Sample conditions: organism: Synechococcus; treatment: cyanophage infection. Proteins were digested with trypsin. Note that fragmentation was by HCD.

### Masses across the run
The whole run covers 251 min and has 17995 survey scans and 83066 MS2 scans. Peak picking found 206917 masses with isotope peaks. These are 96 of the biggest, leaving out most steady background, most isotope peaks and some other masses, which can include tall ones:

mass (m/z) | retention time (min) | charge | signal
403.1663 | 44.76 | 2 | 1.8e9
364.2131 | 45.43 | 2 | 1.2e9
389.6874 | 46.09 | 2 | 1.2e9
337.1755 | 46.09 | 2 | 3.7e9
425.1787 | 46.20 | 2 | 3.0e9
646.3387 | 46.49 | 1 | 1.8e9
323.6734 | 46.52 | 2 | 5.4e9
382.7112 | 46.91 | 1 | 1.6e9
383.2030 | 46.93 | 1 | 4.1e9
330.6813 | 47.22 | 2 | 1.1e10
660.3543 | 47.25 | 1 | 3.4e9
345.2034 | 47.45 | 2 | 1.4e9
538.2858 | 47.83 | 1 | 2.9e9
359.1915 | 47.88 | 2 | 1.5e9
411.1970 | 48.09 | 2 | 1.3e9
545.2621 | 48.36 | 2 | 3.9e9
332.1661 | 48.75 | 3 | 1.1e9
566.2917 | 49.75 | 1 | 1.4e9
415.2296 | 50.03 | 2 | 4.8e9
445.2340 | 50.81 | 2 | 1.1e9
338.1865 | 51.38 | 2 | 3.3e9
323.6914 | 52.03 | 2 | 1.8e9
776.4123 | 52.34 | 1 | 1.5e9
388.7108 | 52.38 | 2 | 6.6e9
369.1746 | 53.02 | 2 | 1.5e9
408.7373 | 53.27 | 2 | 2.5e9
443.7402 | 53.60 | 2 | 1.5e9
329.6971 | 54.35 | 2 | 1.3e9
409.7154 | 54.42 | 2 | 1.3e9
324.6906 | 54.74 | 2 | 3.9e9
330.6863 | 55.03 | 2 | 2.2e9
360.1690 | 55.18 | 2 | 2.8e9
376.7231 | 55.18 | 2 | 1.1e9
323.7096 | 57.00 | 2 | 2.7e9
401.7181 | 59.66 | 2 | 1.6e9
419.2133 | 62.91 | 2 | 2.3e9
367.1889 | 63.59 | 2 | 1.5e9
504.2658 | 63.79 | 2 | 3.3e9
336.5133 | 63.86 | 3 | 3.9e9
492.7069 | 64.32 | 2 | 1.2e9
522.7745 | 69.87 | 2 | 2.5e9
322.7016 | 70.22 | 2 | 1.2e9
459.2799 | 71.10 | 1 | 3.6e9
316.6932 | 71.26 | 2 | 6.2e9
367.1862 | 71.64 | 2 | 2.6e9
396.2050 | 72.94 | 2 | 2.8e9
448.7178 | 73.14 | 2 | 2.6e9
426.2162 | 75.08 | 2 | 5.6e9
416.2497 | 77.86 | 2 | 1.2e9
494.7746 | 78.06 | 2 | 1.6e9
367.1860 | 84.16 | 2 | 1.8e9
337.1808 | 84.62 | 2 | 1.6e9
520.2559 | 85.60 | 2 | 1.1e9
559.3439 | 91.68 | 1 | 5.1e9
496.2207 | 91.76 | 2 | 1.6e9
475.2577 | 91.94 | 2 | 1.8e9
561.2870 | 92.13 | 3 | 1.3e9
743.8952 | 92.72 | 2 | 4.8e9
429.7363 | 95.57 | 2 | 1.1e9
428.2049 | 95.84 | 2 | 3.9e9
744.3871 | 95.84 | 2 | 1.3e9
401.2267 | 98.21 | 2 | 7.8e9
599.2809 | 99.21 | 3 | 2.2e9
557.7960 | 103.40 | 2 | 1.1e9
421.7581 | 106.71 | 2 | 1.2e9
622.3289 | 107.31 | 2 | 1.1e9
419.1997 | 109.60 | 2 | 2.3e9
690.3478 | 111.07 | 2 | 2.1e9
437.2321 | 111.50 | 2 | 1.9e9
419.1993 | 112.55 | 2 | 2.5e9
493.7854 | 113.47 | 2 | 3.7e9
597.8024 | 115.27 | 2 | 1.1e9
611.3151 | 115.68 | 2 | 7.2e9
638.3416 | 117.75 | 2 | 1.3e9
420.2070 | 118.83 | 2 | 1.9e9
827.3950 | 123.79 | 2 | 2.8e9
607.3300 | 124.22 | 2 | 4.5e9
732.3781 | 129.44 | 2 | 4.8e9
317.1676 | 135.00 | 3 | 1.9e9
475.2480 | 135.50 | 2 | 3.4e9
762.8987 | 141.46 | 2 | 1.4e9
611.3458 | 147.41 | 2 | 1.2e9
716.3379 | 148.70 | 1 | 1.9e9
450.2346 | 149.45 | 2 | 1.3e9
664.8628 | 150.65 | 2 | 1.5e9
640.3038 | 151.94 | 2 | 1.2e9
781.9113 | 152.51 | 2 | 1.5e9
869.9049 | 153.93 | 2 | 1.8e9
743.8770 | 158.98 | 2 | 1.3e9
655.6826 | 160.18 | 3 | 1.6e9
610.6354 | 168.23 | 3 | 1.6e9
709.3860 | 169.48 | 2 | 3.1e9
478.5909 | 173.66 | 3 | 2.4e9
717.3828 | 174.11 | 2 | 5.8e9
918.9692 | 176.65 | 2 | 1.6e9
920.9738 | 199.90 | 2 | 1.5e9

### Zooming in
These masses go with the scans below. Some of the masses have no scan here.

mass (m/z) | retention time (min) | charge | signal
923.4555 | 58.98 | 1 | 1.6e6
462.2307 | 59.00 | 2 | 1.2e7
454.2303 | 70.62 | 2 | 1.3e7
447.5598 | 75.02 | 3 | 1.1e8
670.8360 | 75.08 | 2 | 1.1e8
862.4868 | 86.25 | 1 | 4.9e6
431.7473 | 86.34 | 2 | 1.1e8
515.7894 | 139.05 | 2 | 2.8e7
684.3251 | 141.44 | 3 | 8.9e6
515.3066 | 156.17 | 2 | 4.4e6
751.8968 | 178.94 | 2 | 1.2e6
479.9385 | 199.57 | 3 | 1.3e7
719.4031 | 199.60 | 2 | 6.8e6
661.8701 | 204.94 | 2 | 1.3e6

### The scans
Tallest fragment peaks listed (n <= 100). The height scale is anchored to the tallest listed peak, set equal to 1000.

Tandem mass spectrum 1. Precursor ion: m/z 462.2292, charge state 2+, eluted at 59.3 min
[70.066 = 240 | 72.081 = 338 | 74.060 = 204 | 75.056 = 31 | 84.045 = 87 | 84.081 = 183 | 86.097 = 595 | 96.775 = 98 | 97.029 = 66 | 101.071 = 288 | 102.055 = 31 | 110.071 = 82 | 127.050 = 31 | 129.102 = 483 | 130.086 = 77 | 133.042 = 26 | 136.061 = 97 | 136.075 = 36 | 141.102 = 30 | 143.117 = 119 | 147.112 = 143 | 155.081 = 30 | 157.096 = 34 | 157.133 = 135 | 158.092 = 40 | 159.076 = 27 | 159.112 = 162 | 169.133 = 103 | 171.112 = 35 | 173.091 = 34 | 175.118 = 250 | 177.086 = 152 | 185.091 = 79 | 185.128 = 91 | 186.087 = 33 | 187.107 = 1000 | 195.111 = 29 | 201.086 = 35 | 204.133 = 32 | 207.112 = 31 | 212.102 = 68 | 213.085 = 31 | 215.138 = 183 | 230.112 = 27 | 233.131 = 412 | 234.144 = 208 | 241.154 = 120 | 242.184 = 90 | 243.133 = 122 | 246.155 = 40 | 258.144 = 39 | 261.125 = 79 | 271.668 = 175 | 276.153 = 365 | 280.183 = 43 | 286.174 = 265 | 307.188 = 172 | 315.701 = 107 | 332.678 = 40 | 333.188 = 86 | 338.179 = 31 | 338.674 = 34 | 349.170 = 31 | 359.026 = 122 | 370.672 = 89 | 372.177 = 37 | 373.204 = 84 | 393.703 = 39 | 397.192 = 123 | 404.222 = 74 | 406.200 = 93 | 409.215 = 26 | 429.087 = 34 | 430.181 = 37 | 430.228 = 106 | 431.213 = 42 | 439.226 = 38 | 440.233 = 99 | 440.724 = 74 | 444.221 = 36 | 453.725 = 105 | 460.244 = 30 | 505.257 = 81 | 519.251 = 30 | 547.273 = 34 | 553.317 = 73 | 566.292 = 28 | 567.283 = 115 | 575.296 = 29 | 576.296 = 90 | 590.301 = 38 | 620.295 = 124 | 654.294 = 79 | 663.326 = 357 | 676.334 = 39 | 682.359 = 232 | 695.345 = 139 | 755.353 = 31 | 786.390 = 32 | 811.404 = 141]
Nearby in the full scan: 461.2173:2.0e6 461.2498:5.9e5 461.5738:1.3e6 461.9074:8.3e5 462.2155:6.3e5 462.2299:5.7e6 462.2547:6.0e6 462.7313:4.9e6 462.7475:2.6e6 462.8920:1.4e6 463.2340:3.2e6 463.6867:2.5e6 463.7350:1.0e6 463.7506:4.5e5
Peptide matches:
- M[+15.9949]ISAGVDSK [0.99]
Ion assignments: {"immonium V": 72.081, "immonium K-NH3": 84.081, "immonium L/I": 86.097, "y1-H2O": 129.102, "y1-NH3": 130.086, "y1": 147.112, "a2": 233.131, "y2": 234.144, "b2": 261.125, "y3": 349.170, "y4-H2O": 430.228, "y4-NH3": 431.213, "y5": 505.257, "y6": 576.296, "y7": 663.326}

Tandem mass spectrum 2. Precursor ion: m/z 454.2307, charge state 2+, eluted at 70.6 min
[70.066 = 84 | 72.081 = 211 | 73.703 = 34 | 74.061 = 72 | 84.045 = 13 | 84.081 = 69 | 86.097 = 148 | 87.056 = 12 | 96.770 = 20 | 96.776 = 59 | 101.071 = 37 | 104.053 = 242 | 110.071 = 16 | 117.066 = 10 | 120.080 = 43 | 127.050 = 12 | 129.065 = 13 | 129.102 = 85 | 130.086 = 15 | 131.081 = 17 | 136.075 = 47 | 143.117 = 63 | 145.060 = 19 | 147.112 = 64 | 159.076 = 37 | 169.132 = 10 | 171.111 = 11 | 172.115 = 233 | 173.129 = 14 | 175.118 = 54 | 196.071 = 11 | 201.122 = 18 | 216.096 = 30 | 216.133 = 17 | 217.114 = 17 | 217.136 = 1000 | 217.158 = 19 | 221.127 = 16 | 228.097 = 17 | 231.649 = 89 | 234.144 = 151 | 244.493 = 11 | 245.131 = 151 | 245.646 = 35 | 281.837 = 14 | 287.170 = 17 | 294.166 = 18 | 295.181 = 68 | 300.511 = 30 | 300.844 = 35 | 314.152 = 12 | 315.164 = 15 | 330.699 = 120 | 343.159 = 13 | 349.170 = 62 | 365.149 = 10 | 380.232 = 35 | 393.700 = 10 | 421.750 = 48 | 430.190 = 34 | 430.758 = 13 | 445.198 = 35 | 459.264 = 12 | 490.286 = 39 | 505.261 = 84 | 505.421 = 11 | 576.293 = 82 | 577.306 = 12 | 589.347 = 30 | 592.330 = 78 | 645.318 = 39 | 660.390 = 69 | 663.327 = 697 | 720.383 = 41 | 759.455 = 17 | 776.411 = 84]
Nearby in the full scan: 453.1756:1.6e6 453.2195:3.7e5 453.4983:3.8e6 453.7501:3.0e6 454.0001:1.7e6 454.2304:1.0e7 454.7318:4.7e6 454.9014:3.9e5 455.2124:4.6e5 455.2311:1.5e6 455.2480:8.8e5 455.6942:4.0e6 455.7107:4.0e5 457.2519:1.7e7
Compared with scan 1, the neutral mass is about 16.00 Da lighter. The peaks in common include scan 1's y1, y2, y3, y5, y6 and y7. Shifted by that mass: that scan's b2 to 245.131.
Peptide matches:
- MISAGVDSK [0.99]
Ion assignments: {"immonium V": 72.081, "immonium K-NH3": 84.081, "immonium L/I": 86.097, "int(AG-CO)": 101.071, "immonium M": 104.053, "int(AG)": 129.065, "y1-H2O": 129.102, "y1-NH3": 130.086, "int(SA-CO)": 131.081, "y1": 147.112, "int(SA)": 159.076, "int(IS-CO)": 173.129, "int(IS)": 201.122, "int(SAG)": 216.096, "y2-H2O": 216.133, "y2-NH3": 217.114, "a2": 217.136, "y2": 234.144, "b2": 245.131, "b3-H2O": 314.152, "int(SAGV)": 315.164, "int(AGVD)": 343.159, "y3": 349.170, "y5": 505.261, "y6": 576.293, "y7-H2O": 645.318, "y7": 663.327, "y8": 776.411}
Further peaks fit a co-eluting peptide: RHPVVAVTGSSGAGTSTVK [z=4] - b2 294.166, b4 490.286, y6 592.330, b6 660.390, y8 720.383, b7 759.455

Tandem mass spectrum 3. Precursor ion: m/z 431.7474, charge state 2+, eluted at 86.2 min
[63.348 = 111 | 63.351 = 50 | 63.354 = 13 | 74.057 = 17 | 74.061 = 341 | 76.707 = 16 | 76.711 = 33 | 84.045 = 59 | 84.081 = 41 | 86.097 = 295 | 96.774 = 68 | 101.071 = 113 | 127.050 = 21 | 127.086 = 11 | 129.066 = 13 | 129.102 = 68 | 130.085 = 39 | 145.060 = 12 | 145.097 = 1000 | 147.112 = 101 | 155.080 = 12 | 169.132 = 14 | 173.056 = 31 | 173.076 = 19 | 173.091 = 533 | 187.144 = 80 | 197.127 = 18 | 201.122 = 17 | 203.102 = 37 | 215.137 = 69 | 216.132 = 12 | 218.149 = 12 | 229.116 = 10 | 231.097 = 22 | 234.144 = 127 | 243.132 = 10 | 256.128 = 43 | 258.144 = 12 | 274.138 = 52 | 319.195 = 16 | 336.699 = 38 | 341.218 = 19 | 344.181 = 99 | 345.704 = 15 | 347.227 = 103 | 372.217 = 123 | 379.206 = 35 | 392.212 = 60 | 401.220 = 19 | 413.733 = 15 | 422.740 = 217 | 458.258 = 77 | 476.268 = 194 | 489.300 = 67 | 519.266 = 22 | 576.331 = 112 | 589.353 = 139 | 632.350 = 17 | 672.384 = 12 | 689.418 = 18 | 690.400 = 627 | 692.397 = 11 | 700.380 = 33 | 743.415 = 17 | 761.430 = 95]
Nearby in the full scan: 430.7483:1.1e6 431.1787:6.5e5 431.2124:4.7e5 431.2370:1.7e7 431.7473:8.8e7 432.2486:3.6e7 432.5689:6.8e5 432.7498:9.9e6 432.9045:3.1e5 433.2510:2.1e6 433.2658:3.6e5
Peptide matches:
- TATIELSK [0.99]
Ion assignments: {"a1": 74.061, "immonium E-H2O": 84.045, "immonium K-NH3": 84.081, "immonium L/I": 86.097, "y1-H2O": 129.102, "y1-NH3": 130.085, "a2": 145.097, "y1": 147.112, "b2-H2O": 155.080, "b2": 173.091, "int(TI-CO)": 187.144, "int(TI-H2O)": 197.127, "int(LS)": 201.122, "int(TI)": 215.137, "y2-H2O": 216.132, "y2": 234.144, "int(IE)": 243.132, "b3-H2O": 256.128, "b3": 274.138, "y6-H2O^2": 336.699, "int(TIE)": 344.181, "y6^2": 345.704, "y3": 347.227, "y7-H2O^2": 372.217, "precursor-H2O^2": 422.740, "y4-H2O": 458.258, "y4": 476.268, "y5": 589.353, "y6-H2O": 672.384, "y6": 690.400, "y7": 761.430}

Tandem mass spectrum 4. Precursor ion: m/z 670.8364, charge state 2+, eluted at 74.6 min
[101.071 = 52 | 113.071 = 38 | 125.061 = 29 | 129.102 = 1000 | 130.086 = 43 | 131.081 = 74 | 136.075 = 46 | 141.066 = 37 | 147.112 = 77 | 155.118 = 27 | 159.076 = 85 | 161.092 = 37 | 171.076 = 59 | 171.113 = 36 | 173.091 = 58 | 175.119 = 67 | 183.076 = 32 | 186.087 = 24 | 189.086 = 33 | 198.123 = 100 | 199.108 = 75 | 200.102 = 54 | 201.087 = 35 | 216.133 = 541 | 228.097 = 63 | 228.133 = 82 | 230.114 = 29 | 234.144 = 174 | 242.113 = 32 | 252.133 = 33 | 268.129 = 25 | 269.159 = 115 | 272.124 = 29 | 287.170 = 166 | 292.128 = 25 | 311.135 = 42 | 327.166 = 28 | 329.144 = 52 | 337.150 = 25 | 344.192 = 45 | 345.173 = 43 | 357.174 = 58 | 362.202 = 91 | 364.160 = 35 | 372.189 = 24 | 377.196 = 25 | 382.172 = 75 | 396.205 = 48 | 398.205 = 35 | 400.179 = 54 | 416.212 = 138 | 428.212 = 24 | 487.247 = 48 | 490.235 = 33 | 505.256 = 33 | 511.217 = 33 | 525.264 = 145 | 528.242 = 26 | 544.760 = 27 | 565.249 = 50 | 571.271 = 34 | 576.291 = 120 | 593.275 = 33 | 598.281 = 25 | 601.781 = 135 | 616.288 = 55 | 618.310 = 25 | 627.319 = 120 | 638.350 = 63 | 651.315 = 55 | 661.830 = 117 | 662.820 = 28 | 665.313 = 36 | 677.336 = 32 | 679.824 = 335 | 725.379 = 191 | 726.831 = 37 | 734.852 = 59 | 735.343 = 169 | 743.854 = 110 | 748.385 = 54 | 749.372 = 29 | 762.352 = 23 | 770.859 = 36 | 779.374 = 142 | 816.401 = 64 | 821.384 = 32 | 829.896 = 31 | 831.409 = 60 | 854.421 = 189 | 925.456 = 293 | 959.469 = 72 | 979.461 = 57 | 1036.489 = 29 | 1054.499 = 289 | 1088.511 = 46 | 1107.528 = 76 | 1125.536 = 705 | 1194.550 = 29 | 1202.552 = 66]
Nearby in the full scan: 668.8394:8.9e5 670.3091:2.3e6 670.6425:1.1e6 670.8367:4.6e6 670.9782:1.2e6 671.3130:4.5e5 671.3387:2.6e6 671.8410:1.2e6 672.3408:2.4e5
Peptide matches:
- SKAEAESLYQSK [0.99]
Ion assignments: {"immonium Q": 101.071, "y1-H2O": 129.102, "y1-NH3": 130.086, "immonium Y": 136.075, "y1": 147.112, "int(AE-CO)": 173.091, "int(AE-H2O)": 183.076, "b2-H2O": 198.123, "b2-NH3": 199.108, "int(AE)": 201.087, "b2": 216.133, "y2": 234.144, "b3-H2O": 269.159, "int(AEA)": 272.124, "b3": 287.170, "int(YQ)": 292.128, "y3-H2O": 344.192, "y3-NH3": 345.173, "y3": 362.202, "b4-H2O": 398.205, "b4": 416.212, "b5": 487.247, "b9^2": 490.235, "y4": 525.264, "b6-H2O": 598.281, "b6": 616.288, "y11-H2O^2": 618.310, "y11^2": 627.319, "y5": 638.350, "precursor-H2O^2": 661.830, "y6": 725.379, "b8": 816.401, "y7": 854.421, "y8": 925.456, "b9": 979.461, "y9-H2O": 1036.489, "y9": 1054.499, "b10": 1107.528, "y10": 1125.536, "b11": 1194.550}

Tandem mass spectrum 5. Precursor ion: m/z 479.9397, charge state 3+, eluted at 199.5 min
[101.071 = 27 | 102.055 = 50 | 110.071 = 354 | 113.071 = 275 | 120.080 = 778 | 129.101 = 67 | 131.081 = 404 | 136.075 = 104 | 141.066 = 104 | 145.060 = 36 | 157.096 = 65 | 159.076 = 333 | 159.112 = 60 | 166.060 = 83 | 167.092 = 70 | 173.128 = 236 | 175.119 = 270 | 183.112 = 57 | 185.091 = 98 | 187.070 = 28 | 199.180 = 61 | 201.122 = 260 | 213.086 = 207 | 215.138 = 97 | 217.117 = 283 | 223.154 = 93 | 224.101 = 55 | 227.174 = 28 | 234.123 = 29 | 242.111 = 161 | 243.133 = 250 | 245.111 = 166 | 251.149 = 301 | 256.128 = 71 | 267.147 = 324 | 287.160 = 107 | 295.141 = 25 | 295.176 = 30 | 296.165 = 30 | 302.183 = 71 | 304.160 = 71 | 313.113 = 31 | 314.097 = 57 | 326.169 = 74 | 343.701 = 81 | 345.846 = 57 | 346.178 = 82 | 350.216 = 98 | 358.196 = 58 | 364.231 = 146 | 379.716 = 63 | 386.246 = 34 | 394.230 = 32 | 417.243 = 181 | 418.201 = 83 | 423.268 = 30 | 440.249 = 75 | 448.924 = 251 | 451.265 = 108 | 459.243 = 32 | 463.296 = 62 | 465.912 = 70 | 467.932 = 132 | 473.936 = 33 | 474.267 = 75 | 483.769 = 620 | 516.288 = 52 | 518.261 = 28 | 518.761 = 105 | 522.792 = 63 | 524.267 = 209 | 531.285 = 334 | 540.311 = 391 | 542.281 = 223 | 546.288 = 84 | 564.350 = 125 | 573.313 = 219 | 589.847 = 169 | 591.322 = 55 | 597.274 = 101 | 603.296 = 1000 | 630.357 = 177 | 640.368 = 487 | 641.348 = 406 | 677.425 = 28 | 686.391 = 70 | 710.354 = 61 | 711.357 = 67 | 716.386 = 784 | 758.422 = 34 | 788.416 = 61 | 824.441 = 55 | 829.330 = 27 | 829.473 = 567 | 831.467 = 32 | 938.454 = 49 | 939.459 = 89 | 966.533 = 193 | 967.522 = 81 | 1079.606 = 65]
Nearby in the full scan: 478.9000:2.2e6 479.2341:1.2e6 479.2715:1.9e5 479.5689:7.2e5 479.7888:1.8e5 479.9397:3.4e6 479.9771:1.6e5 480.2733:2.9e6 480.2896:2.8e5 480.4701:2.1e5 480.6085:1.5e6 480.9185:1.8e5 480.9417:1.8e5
Peptide matches:
- GTTVLHLLGELER [0.99]
Ion assignments: {"immonium E": 102.055, "immonium H": 110.071, "a2": 131.081, "b2-H2O": 141.066, "b2": 159.076, "y1": 175.119, "b3-H2O": 242.111, "b6-H2O^2": 296.165, "y2": 304.160, "int(VLH)": 350.216, "int(LHL)": 364.231, "y3": 417.243, "int(TVLH)": 451.265, "precursor-H2O^3": 473.936, "precursor-NH3^3": 474.267, "y8^2": 483.769, "y9^2": 540.311, "y4": 546.288, "y10^2": 589.847, "b6-H2O": 591.322, "y11^2": 640.368, "y6": 716.386, "y7": 829.473, "y8": 966.533, "y9": 1079.606}

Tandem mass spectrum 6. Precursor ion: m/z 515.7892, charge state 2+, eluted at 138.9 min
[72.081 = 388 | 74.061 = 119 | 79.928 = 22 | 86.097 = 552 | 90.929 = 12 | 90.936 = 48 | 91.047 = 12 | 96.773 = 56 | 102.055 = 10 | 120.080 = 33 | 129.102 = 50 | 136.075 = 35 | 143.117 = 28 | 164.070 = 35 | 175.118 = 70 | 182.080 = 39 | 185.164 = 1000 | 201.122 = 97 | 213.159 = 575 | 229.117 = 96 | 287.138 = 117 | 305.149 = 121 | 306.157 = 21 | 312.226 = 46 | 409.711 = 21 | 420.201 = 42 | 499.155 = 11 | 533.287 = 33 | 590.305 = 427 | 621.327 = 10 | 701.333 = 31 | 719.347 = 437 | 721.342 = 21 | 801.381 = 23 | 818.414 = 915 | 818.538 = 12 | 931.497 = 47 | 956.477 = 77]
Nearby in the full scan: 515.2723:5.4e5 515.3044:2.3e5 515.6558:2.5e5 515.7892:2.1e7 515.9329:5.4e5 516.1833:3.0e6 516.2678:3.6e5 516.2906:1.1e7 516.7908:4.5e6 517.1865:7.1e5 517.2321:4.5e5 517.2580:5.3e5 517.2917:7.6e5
Peptide matches:
- VIVEGLNMR [0.99]
Ion assignments: {"immonium V": 72.081, "immonium L/I": 86.097, "immonium E": 102.055, "y1": 175.118, "a2": 185.164, "int(VE-CO)": 201.122, "b2": 213.159, "int(VE)": 229.117, "y2": 306.157, "b3": 312.226, "y7^2": 409.711, "y3": 420.201, "y4": 533.287, "y5": 590.305, "y6-H2O": 701.333, "y6": 719.347, "y7-NH3": 801.381, "y7": 818.414, "y8": 931.497}

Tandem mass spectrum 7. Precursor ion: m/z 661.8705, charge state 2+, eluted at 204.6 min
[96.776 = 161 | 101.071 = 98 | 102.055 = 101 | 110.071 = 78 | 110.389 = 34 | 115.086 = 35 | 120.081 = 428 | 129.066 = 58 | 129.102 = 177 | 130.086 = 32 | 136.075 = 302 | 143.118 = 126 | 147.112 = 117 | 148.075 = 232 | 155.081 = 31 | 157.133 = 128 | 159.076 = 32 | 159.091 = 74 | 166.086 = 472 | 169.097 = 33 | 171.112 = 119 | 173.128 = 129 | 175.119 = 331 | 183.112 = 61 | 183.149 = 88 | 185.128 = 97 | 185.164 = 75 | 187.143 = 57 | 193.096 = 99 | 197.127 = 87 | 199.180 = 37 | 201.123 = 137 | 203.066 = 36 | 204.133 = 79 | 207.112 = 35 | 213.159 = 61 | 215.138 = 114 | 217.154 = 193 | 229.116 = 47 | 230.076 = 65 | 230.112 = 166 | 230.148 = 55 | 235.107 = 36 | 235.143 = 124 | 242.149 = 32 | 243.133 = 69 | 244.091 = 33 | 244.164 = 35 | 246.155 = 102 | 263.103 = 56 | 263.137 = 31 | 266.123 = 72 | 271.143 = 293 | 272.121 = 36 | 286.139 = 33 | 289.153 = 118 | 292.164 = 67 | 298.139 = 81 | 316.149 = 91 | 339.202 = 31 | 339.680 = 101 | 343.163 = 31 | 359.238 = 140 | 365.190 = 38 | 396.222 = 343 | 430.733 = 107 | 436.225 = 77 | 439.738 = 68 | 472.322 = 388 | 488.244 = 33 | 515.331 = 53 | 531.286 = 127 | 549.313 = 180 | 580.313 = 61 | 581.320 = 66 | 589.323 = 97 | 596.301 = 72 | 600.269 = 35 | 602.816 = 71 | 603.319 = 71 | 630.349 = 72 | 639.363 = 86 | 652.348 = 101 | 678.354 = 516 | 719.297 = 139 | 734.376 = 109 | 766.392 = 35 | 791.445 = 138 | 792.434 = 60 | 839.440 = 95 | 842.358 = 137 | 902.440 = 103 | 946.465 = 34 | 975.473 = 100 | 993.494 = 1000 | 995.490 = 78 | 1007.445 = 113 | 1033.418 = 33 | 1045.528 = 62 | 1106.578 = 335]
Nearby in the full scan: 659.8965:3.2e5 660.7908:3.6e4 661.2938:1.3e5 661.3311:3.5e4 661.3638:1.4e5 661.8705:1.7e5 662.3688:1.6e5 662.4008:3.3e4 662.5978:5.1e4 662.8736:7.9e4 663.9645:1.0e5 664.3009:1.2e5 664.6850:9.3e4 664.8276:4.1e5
Peptide matches:
- HQVALELSDLVV [0.99]
Ion assignments: {"immonium Q": 101.071, "immonium E": 102.055, "immonium H": 110.071, "y2": 217.154, "b2": 266.123, "int(LSD-H2O)": 298.139, "int(LSD)": 316.149, "b6^2": 339.680, "b3": 365.190, "b7^2": 396.222, "b8-H2O^2": 430.733, "b4": 436.225, "b8^2": 439.738, "b9-H2O^2": 488.244, "b5": 549.313, "b11^2": 603.319, "b6": 678.354, "b7": 791.445, "b9-H2O": 975.473, "b9": 993.494, "b10": 1106.578}

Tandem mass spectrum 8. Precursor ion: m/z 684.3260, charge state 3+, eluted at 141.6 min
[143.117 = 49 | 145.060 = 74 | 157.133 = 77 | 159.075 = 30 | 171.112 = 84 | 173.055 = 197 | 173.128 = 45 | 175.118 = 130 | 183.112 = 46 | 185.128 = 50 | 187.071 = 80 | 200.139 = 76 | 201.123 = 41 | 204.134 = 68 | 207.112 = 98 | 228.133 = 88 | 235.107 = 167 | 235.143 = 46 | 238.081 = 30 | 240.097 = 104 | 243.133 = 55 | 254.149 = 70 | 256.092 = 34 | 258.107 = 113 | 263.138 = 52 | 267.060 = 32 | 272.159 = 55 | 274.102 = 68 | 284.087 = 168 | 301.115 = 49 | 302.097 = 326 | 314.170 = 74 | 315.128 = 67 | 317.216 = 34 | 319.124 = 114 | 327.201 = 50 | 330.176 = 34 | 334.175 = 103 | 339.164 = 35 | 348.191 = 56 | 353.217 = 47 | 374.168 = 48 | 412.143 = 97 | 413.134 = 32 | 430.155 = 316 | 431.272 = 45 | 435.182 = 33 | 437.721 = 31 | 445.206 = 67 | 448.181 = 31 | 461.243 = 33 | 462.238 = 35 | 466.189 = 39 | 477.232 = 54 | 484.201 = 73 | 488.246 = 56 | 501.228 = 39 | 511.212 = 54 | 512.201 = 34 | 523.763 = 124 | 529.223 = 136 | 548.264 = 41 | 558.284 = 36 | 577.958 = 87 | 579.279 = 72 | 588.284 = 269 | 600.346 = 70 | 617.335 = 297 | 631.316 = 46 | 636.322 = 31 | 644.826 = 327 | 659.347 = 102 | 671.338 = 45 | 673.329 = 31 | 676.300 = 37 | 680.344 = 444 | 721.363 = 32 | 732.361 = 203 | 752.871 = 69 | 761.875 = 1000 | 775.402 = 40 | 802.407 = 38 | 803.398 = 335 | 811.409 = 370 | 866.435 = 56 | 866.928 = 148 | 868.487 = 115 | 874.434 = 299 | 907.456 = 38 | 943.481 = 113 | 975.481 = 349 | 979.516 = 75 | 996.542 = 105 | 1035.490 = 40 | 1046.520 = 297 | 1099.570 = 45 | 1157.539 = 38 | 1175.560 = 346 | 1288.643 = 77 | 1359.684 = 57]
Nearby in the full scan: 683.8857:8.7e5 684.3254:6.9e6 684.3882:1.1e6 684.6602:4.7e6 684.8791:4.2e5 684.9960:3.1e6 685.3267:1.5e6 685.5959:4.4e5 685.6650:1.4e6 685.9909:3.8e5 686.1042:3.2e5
Peptide matches:
- DGEQVYAIEATAADGEQKR [0.99]
Ion assignments: {"a2": 145.060, "int(AI-CO)": 157.133, "int(GE-CO)": 159.075, "b2": 173.055, "y1": 175.118, "int(AI)": 185.128, "int(GE)": 187.071, "int(QV-CO)": 200.139, "int(YA-CO)": 207.112, "int(QV)": 228.133, "int(YA)": 235.107, "int(VY-CO)": 235.143, "int(EQ-H2O)": 240.097, "int(IE)": 243.133, "int(EQ)": 258.107, "int(VY)": 263.138, "a3": 274.102, "b3-H2O": 284.087, "b3": 302.097, "int(AIE)": 314.170, "int(GEQ)": 315.128, "int(VYA)": 334.175, "int(YAI)": 348.191, "b4-H2O": 412.143, "b4": 430.155, "y3": 431.272, "y8^2": 437.721, "int(YAIE)": 477.232, "y9^2": 488.246, "a5": 501.228, "b5-H2O": 511.212, "b5-NH3": 512.201, "y10^2": 523.763, "b5": 529.223, "y11-H2O^2": 579.279, "y11^2": 588.284, "y5": 617.335, "y12^2": 644.826, "y13-H2O^2": 671.338, "y13^2": 680.344, "y6": 732.361, "y14-H2O^2": 752.871, "y14^2": 761.875, "y15-H2O^2": 802.407, "y7": 803.398, "y15^2": 811.409, "y16-H2O^2": 866.435, "y16-NH3^2": 866.928, "y8": 874.434, "y9": 975.481, "y10": 1046.520, "y11": 1175.560, "y12": 1288.643, "y13": 1359.684}

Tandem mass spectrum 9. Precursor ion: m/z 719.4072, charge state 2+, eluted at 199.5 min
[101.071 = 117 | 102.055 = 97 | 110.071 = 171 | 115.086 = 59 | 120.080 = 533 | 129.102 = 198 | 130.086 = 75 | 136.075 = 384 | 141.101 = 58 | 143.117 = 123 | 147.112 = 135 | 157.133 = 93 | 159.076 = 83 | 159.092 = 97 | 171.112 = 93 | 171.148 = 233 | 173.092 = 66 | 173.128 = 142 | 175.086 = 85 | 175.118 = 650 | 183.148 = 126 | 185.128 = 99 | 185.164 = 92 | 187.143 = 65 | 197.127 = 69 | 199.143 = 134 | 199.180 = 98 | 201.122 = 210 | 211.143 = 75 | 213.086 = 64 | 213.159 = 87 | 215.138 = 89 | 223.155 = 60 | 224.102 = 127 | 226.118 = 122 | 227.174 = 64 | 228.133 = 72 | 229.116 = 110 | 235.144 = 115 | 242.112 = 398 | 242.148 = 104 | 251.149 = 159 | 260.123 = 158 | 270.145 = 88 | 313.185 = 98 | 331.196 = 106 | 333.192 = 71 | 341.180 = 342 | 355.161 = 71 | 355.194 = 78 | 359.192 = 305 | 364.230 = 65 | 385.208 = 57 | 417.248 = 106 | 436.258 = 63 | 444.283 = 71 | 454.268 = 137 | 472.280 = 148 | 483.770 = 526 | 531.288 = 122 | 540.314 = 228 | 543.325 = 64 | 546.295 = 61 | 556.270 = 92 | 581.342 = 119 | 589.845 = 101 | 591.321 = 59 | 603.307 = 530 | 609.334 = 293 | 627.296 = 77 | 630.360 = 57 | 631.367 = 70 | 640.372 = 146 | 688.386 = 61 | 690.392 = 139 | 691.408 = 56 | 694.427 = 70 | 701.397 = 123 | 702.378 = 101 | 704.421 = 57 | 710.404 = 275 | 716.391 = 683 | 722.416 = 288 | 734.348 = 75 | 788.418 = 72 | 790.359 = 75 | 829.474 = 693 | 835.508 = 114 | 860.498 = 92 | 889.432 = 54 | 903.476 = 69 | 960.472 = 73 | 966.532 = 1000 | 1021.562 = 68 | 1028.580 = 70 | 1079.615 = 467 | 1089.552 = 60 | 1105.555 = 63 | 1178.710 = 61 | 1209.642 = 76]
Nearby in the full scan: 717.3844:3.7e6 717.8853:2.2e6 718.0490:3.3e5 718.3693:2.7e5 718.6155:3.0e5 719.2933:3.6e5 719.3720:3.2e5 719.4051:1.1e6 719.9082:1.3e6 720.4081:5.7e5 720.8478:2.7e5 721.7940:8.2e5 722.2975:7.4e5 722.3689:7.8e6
Same neutral mass as scan 5, at another charge and at about the same time. Shared peaks include that scan's y6, y7, y8, y8^2, y9, y9^2, y10^2 and y11^2.
Peptide matches:
- GTTVLHLLGELER [0.99]
Ion assignments: {"immonium E": 102.055, "immonium H": 110.071, "int(LG-CO)": 143.117, "b2": 159.076, "int(LG)": 171.112, "int(TV-CO)": 173.128, "y1": 175.118, "int(VL-CO)": 185.164, "int(LL-CO)": 199.180, "int(TV)": 201.122, "int(VL)": 213.159, "int(LH-CO)": 223.155, "int(LL)": 227.174, "b3-H2O": 242.112, "int(LH)": 251.149, "b3": 260.123, "a4": 331.196, "b4-H2O": 341.180, "b4": 359.192, "int(LHL)": 364.230, "y3": 417.248, "a5": 444.283, "b5-H2O": 454.268, "b5": 472.280, "y8^2": 483.770, "y9^2": 540.314, "a6": 581.342, "y10^2": 589.845, "b6-H2O": 591.321, "y5": 603.307, "b6": 609.334, "y11-H2O^2": 631.367, "y11^2": 640.372, "precursor-H2O^2": 710.404, "y6": 716.391, "b7": 722.416, "y7": 829.474, "b8": 835.508, "y8": 966.532, "b10": 1021.562, "y9": 1079.615}

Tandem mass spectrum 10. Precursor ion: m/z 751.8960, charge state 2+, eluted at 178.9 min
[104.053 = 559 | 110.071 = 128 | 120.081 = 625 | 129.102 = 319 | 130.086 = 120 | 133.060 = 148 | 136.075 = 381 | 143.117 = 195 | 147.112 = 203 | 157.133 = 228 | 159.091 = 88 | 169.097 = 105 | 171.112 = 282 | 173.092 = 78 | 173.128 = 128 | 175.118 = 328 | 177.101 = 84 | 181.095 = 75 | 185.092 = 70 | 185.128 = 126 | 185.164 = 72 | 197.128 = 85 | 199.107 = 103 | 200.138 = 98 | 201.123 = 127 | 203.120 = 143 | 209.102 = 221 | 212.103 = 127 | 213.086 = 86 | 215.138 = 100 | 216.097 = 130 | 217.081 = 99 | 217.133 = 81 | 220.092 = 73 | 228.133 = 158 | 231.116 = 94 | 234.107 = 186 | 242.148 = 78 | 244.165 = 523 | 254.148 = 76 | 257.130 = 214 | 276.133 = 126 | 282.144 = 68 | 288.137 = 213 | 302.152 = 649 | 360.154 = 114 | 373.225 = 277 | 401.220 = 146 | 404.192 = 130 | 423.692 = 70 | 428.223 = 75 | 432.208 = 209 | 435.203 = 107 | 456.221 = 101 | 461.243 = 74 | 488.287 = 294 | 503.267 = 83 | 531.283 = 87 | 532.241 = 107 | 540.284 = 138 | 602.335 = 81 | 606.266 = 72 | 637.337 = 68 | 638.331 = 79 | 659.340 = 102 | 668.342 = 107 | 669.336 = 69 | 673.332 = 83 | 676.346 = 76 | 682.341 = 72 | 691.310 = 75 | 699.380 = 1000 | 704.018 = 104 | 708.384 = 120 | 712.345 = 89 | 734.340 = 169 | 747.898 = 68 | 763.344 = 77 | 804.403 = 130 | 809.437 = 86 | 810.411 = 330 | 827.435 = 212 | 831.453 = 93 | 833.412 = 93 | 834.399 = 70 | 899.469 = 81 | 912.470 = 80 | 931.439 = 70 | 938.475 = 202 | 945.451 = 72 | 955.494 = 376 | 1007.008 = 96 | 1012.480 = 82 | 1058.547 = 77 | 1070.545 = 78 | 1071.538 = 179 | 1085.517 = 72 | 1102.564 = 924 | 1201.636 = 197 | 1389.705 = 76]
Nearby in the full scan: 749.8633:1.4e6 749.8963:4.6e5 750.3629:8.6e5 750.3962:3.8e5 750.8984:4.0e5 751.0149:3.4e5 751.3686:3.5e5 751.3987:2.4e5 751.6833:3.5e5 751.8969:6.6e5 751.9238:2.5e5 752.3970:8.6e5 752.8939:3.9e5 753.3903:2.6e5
Peptide matches:
- IGMVFQQPNPFPK [0.99]
Ion assignments: {"immonium M": 104.053, "immonium F": 120.081, "y1-H2O": 129.102, "y1-NH3": 130.086, "a2": 143.117, "y1": 147.112, "b2": 171.112, "int(MV-CO)": 203.120, "int(PN)": 212.103, "int(MV)": 231.116, "y2": 244.165, "int(FQ)": 276.133, "int(GMV)": 288.137, "b3": 302.152, "a4": 373.225, "b4": 401.220, "int(FQQ)": 404.192, "int(GMVF)": 435.203, "int(PNPF)": 456.221, "y4": 488.287, "b6": 676.346, "y6": 699.380, "b7": 804.403, "y7-NH3": 810.411, "y7": 827.435, "y8-NH3": 938.475, "y8": 955.494, "y9": 1102.564, "y10": 1201.636, "y12": 1389.705}

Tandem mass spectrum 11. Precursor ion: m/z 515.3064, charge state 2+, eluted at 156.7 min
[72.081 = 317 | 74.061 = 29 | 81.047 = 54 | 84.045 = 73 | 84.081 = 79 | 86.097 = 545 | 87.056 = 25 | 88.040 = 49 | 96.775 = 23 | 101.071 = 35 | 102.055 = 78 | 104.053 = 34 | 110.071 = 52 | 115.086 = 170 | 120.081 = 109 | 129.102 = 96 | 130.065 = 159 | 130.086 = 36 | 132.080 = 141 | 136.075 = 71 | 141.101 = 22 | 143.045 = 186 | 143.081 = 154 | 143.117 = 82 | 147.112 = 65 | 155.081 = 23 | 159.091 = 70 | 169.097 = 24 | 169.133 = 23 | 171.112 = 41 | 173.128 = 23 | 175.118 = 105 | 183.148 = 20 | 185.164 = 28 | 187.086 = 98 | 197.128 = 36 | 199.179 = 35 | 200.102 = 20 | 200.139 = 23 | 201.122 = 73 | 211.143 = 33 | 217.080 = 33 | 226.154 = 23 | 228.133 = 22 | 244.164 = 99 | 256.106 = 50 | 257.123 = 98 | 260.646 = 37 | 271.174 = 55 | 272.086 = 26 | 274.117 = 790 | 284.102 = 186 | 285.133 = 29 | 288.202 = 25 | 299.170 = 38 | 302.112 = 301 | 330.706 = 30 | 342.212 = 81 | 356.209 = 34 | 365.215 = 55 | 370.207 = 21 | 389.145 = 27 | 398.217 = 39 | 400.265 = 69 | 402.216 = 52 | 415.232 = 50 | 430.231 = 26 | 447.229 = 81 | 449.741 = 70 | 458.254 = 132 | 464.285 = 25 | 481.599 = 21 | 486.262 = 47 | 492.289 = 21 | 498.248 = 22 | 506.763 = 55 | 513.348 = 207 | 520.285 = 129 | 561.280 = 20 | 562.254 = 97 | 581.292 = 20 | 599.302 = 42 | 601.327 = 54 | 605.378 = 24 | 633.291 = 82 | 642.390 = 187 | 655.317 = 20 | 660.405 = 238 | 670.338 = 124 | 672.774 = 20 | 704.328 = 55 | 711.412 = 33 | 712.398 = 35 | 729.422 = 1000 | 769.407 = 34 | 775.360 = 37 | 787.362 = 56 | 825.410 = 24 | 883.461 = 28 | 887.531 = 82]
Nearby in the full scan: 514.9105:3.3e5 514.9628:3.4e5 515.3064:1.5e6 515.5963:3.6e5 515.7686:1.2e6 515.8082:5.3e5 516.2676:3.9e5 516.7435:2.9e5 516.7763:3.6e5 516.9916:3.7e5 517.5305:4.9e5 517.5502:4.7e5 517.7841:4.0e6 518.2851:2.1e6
Peptide matches:
- AAGGIPVFAVK [0.60]
Ion assignments: {"immonium V": 72.081, "immonium K-NH3": 84.081, "immonium L/I": 86.097, "a2": 115.086, "immonium F": 120.081, "y1-H2O": 129.102, "y1-NH3": 130.086, "b2": 143.081, "y1": 147.112, "b3": 200.102, "int(GGI)": 228.133, "b4": 257.123, "int(AGGI)": 299.170, "y6^2": 330.706, "a5": 342.212, "b5": 370.207, "int(PVFA)": 415.232, "y4": 464.285, "y6": 660.405, "y9": 887.531}

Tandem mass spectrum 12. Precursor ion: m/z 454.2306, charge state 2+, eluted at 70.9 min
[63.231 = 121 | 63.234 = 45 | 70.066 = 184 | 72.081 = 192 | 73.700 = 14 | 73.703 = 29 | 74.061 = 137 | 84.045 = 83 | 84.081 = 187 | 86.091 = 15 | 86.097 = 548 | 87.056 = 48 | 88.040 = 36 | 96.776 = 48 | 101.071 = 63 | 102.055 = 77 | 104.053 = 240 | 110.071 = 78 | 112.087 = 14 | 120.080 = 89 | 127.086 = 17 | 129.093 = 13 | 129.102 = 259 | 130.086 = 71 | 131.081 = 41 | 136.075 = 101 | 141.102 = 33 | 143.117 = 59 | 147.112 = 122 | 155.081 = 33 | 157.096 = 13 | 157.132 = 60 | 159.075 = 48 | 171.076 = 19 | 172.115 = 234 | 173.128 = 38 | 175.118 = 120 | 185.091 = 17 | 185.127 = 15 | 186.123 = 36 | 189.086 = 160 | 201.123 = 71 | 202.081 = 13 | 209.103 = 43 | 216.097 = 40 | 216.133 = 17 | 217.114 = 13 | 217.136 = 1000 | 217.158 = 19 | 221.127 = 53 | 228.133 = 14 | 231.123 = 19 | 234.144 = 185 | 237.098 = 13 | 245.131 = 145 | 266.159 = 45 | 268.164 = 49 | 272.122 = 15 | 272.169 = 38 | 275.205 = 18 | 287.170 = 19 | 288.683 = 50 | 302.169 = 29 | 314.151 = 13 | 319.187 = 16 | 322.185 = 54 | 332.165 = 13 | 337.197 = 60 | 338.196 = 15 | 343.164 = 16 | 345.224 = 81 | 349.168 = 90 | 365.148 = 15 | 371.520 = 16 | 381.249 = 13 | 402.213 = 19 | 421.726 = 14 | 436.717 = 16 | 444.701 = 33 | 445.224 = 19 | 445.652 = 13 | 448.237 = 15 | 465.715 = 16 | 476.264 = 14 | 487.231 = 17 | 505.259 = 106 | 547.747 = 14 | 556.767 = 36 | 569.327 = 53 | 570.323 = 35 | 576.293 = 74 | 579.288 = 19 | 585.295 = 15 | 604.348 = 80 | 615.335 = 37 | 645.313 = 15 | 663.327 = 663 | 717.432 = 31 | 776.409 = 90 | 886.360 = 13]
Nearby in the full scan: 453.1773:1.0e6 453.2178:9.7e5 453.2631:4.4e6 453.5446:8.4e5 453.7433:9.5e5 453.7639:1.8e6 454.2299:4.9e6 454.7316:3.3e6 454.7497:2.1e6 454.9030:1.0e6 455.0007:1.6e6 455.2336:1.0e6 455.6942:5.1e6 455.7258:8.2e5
The same precursor as scan 2 and at about the same time. The peaks in common include that scan's b2, y1, y2, y3, y5, y6, y7 and y8.
Peptide matches:
- MISAGVDSK [0.99]
Ion assignments: {"immonium V": 72.081, "immonium K-NH3": 84.081, "immonium L/I": 86.097, "immonium D": 88.040, "immonium M": 104.053, "y1-H2O": 129.102, "y1-NH3": 130.086, "int(SA-CO)": 131.081, "y1": 147.112, "int(GV)": 157.096, "int(SA)": 159.075, "int(IS-CO)": 173.128, "int(IS)": 201.123, "int(SAG)": 216.097, "y2-H2O": 216.133, "y2-NH3": 217.114, "a2": 217.136, "int(AGV)": 228.133, "y2": 234.144, "b2": 245.131, "int(GVD)": 272.122, "b3-H2O": 314.151, "b3": 332.165, "y3": 349.168, "precursor-H2O^2": 445.224, "y4": 448.237, "y5": 505.259, "y6": 576.293, "y7-H2O": 645.313, "y7": 663.327, "y8": 776.409}

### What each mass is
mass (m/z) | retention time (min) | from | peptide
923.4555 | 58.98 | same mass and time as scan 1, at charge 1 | M[+15.9949]ISAGVDSK
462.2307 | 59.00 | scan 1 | M[+15.9949]ISAGVDSK
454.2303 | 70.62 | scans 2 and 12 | MISAGVDSK
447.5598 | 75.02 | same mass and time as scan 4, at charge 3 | SKAEAESLYQSK
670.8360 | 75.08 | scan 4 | SKAEAESLYQSK
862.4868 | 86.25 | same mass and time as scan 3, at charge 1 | TATIELSK
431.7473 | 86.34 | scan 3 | TATIELSK
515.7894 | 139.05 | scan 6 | VIVEGLNMR
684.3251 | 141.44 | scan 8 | DGEQVYAIEATAADGEQKR
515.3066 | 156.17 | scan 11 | AAGGIPVFAVK (uncertain)
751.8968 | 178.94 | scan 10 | IGMVFQQPNPFPK
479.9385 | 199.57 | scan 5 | GTTVLHLLGELER
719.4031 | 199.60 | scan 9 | GTTVLHLLGELER
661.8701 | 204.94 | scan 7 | HQVALELSDLVV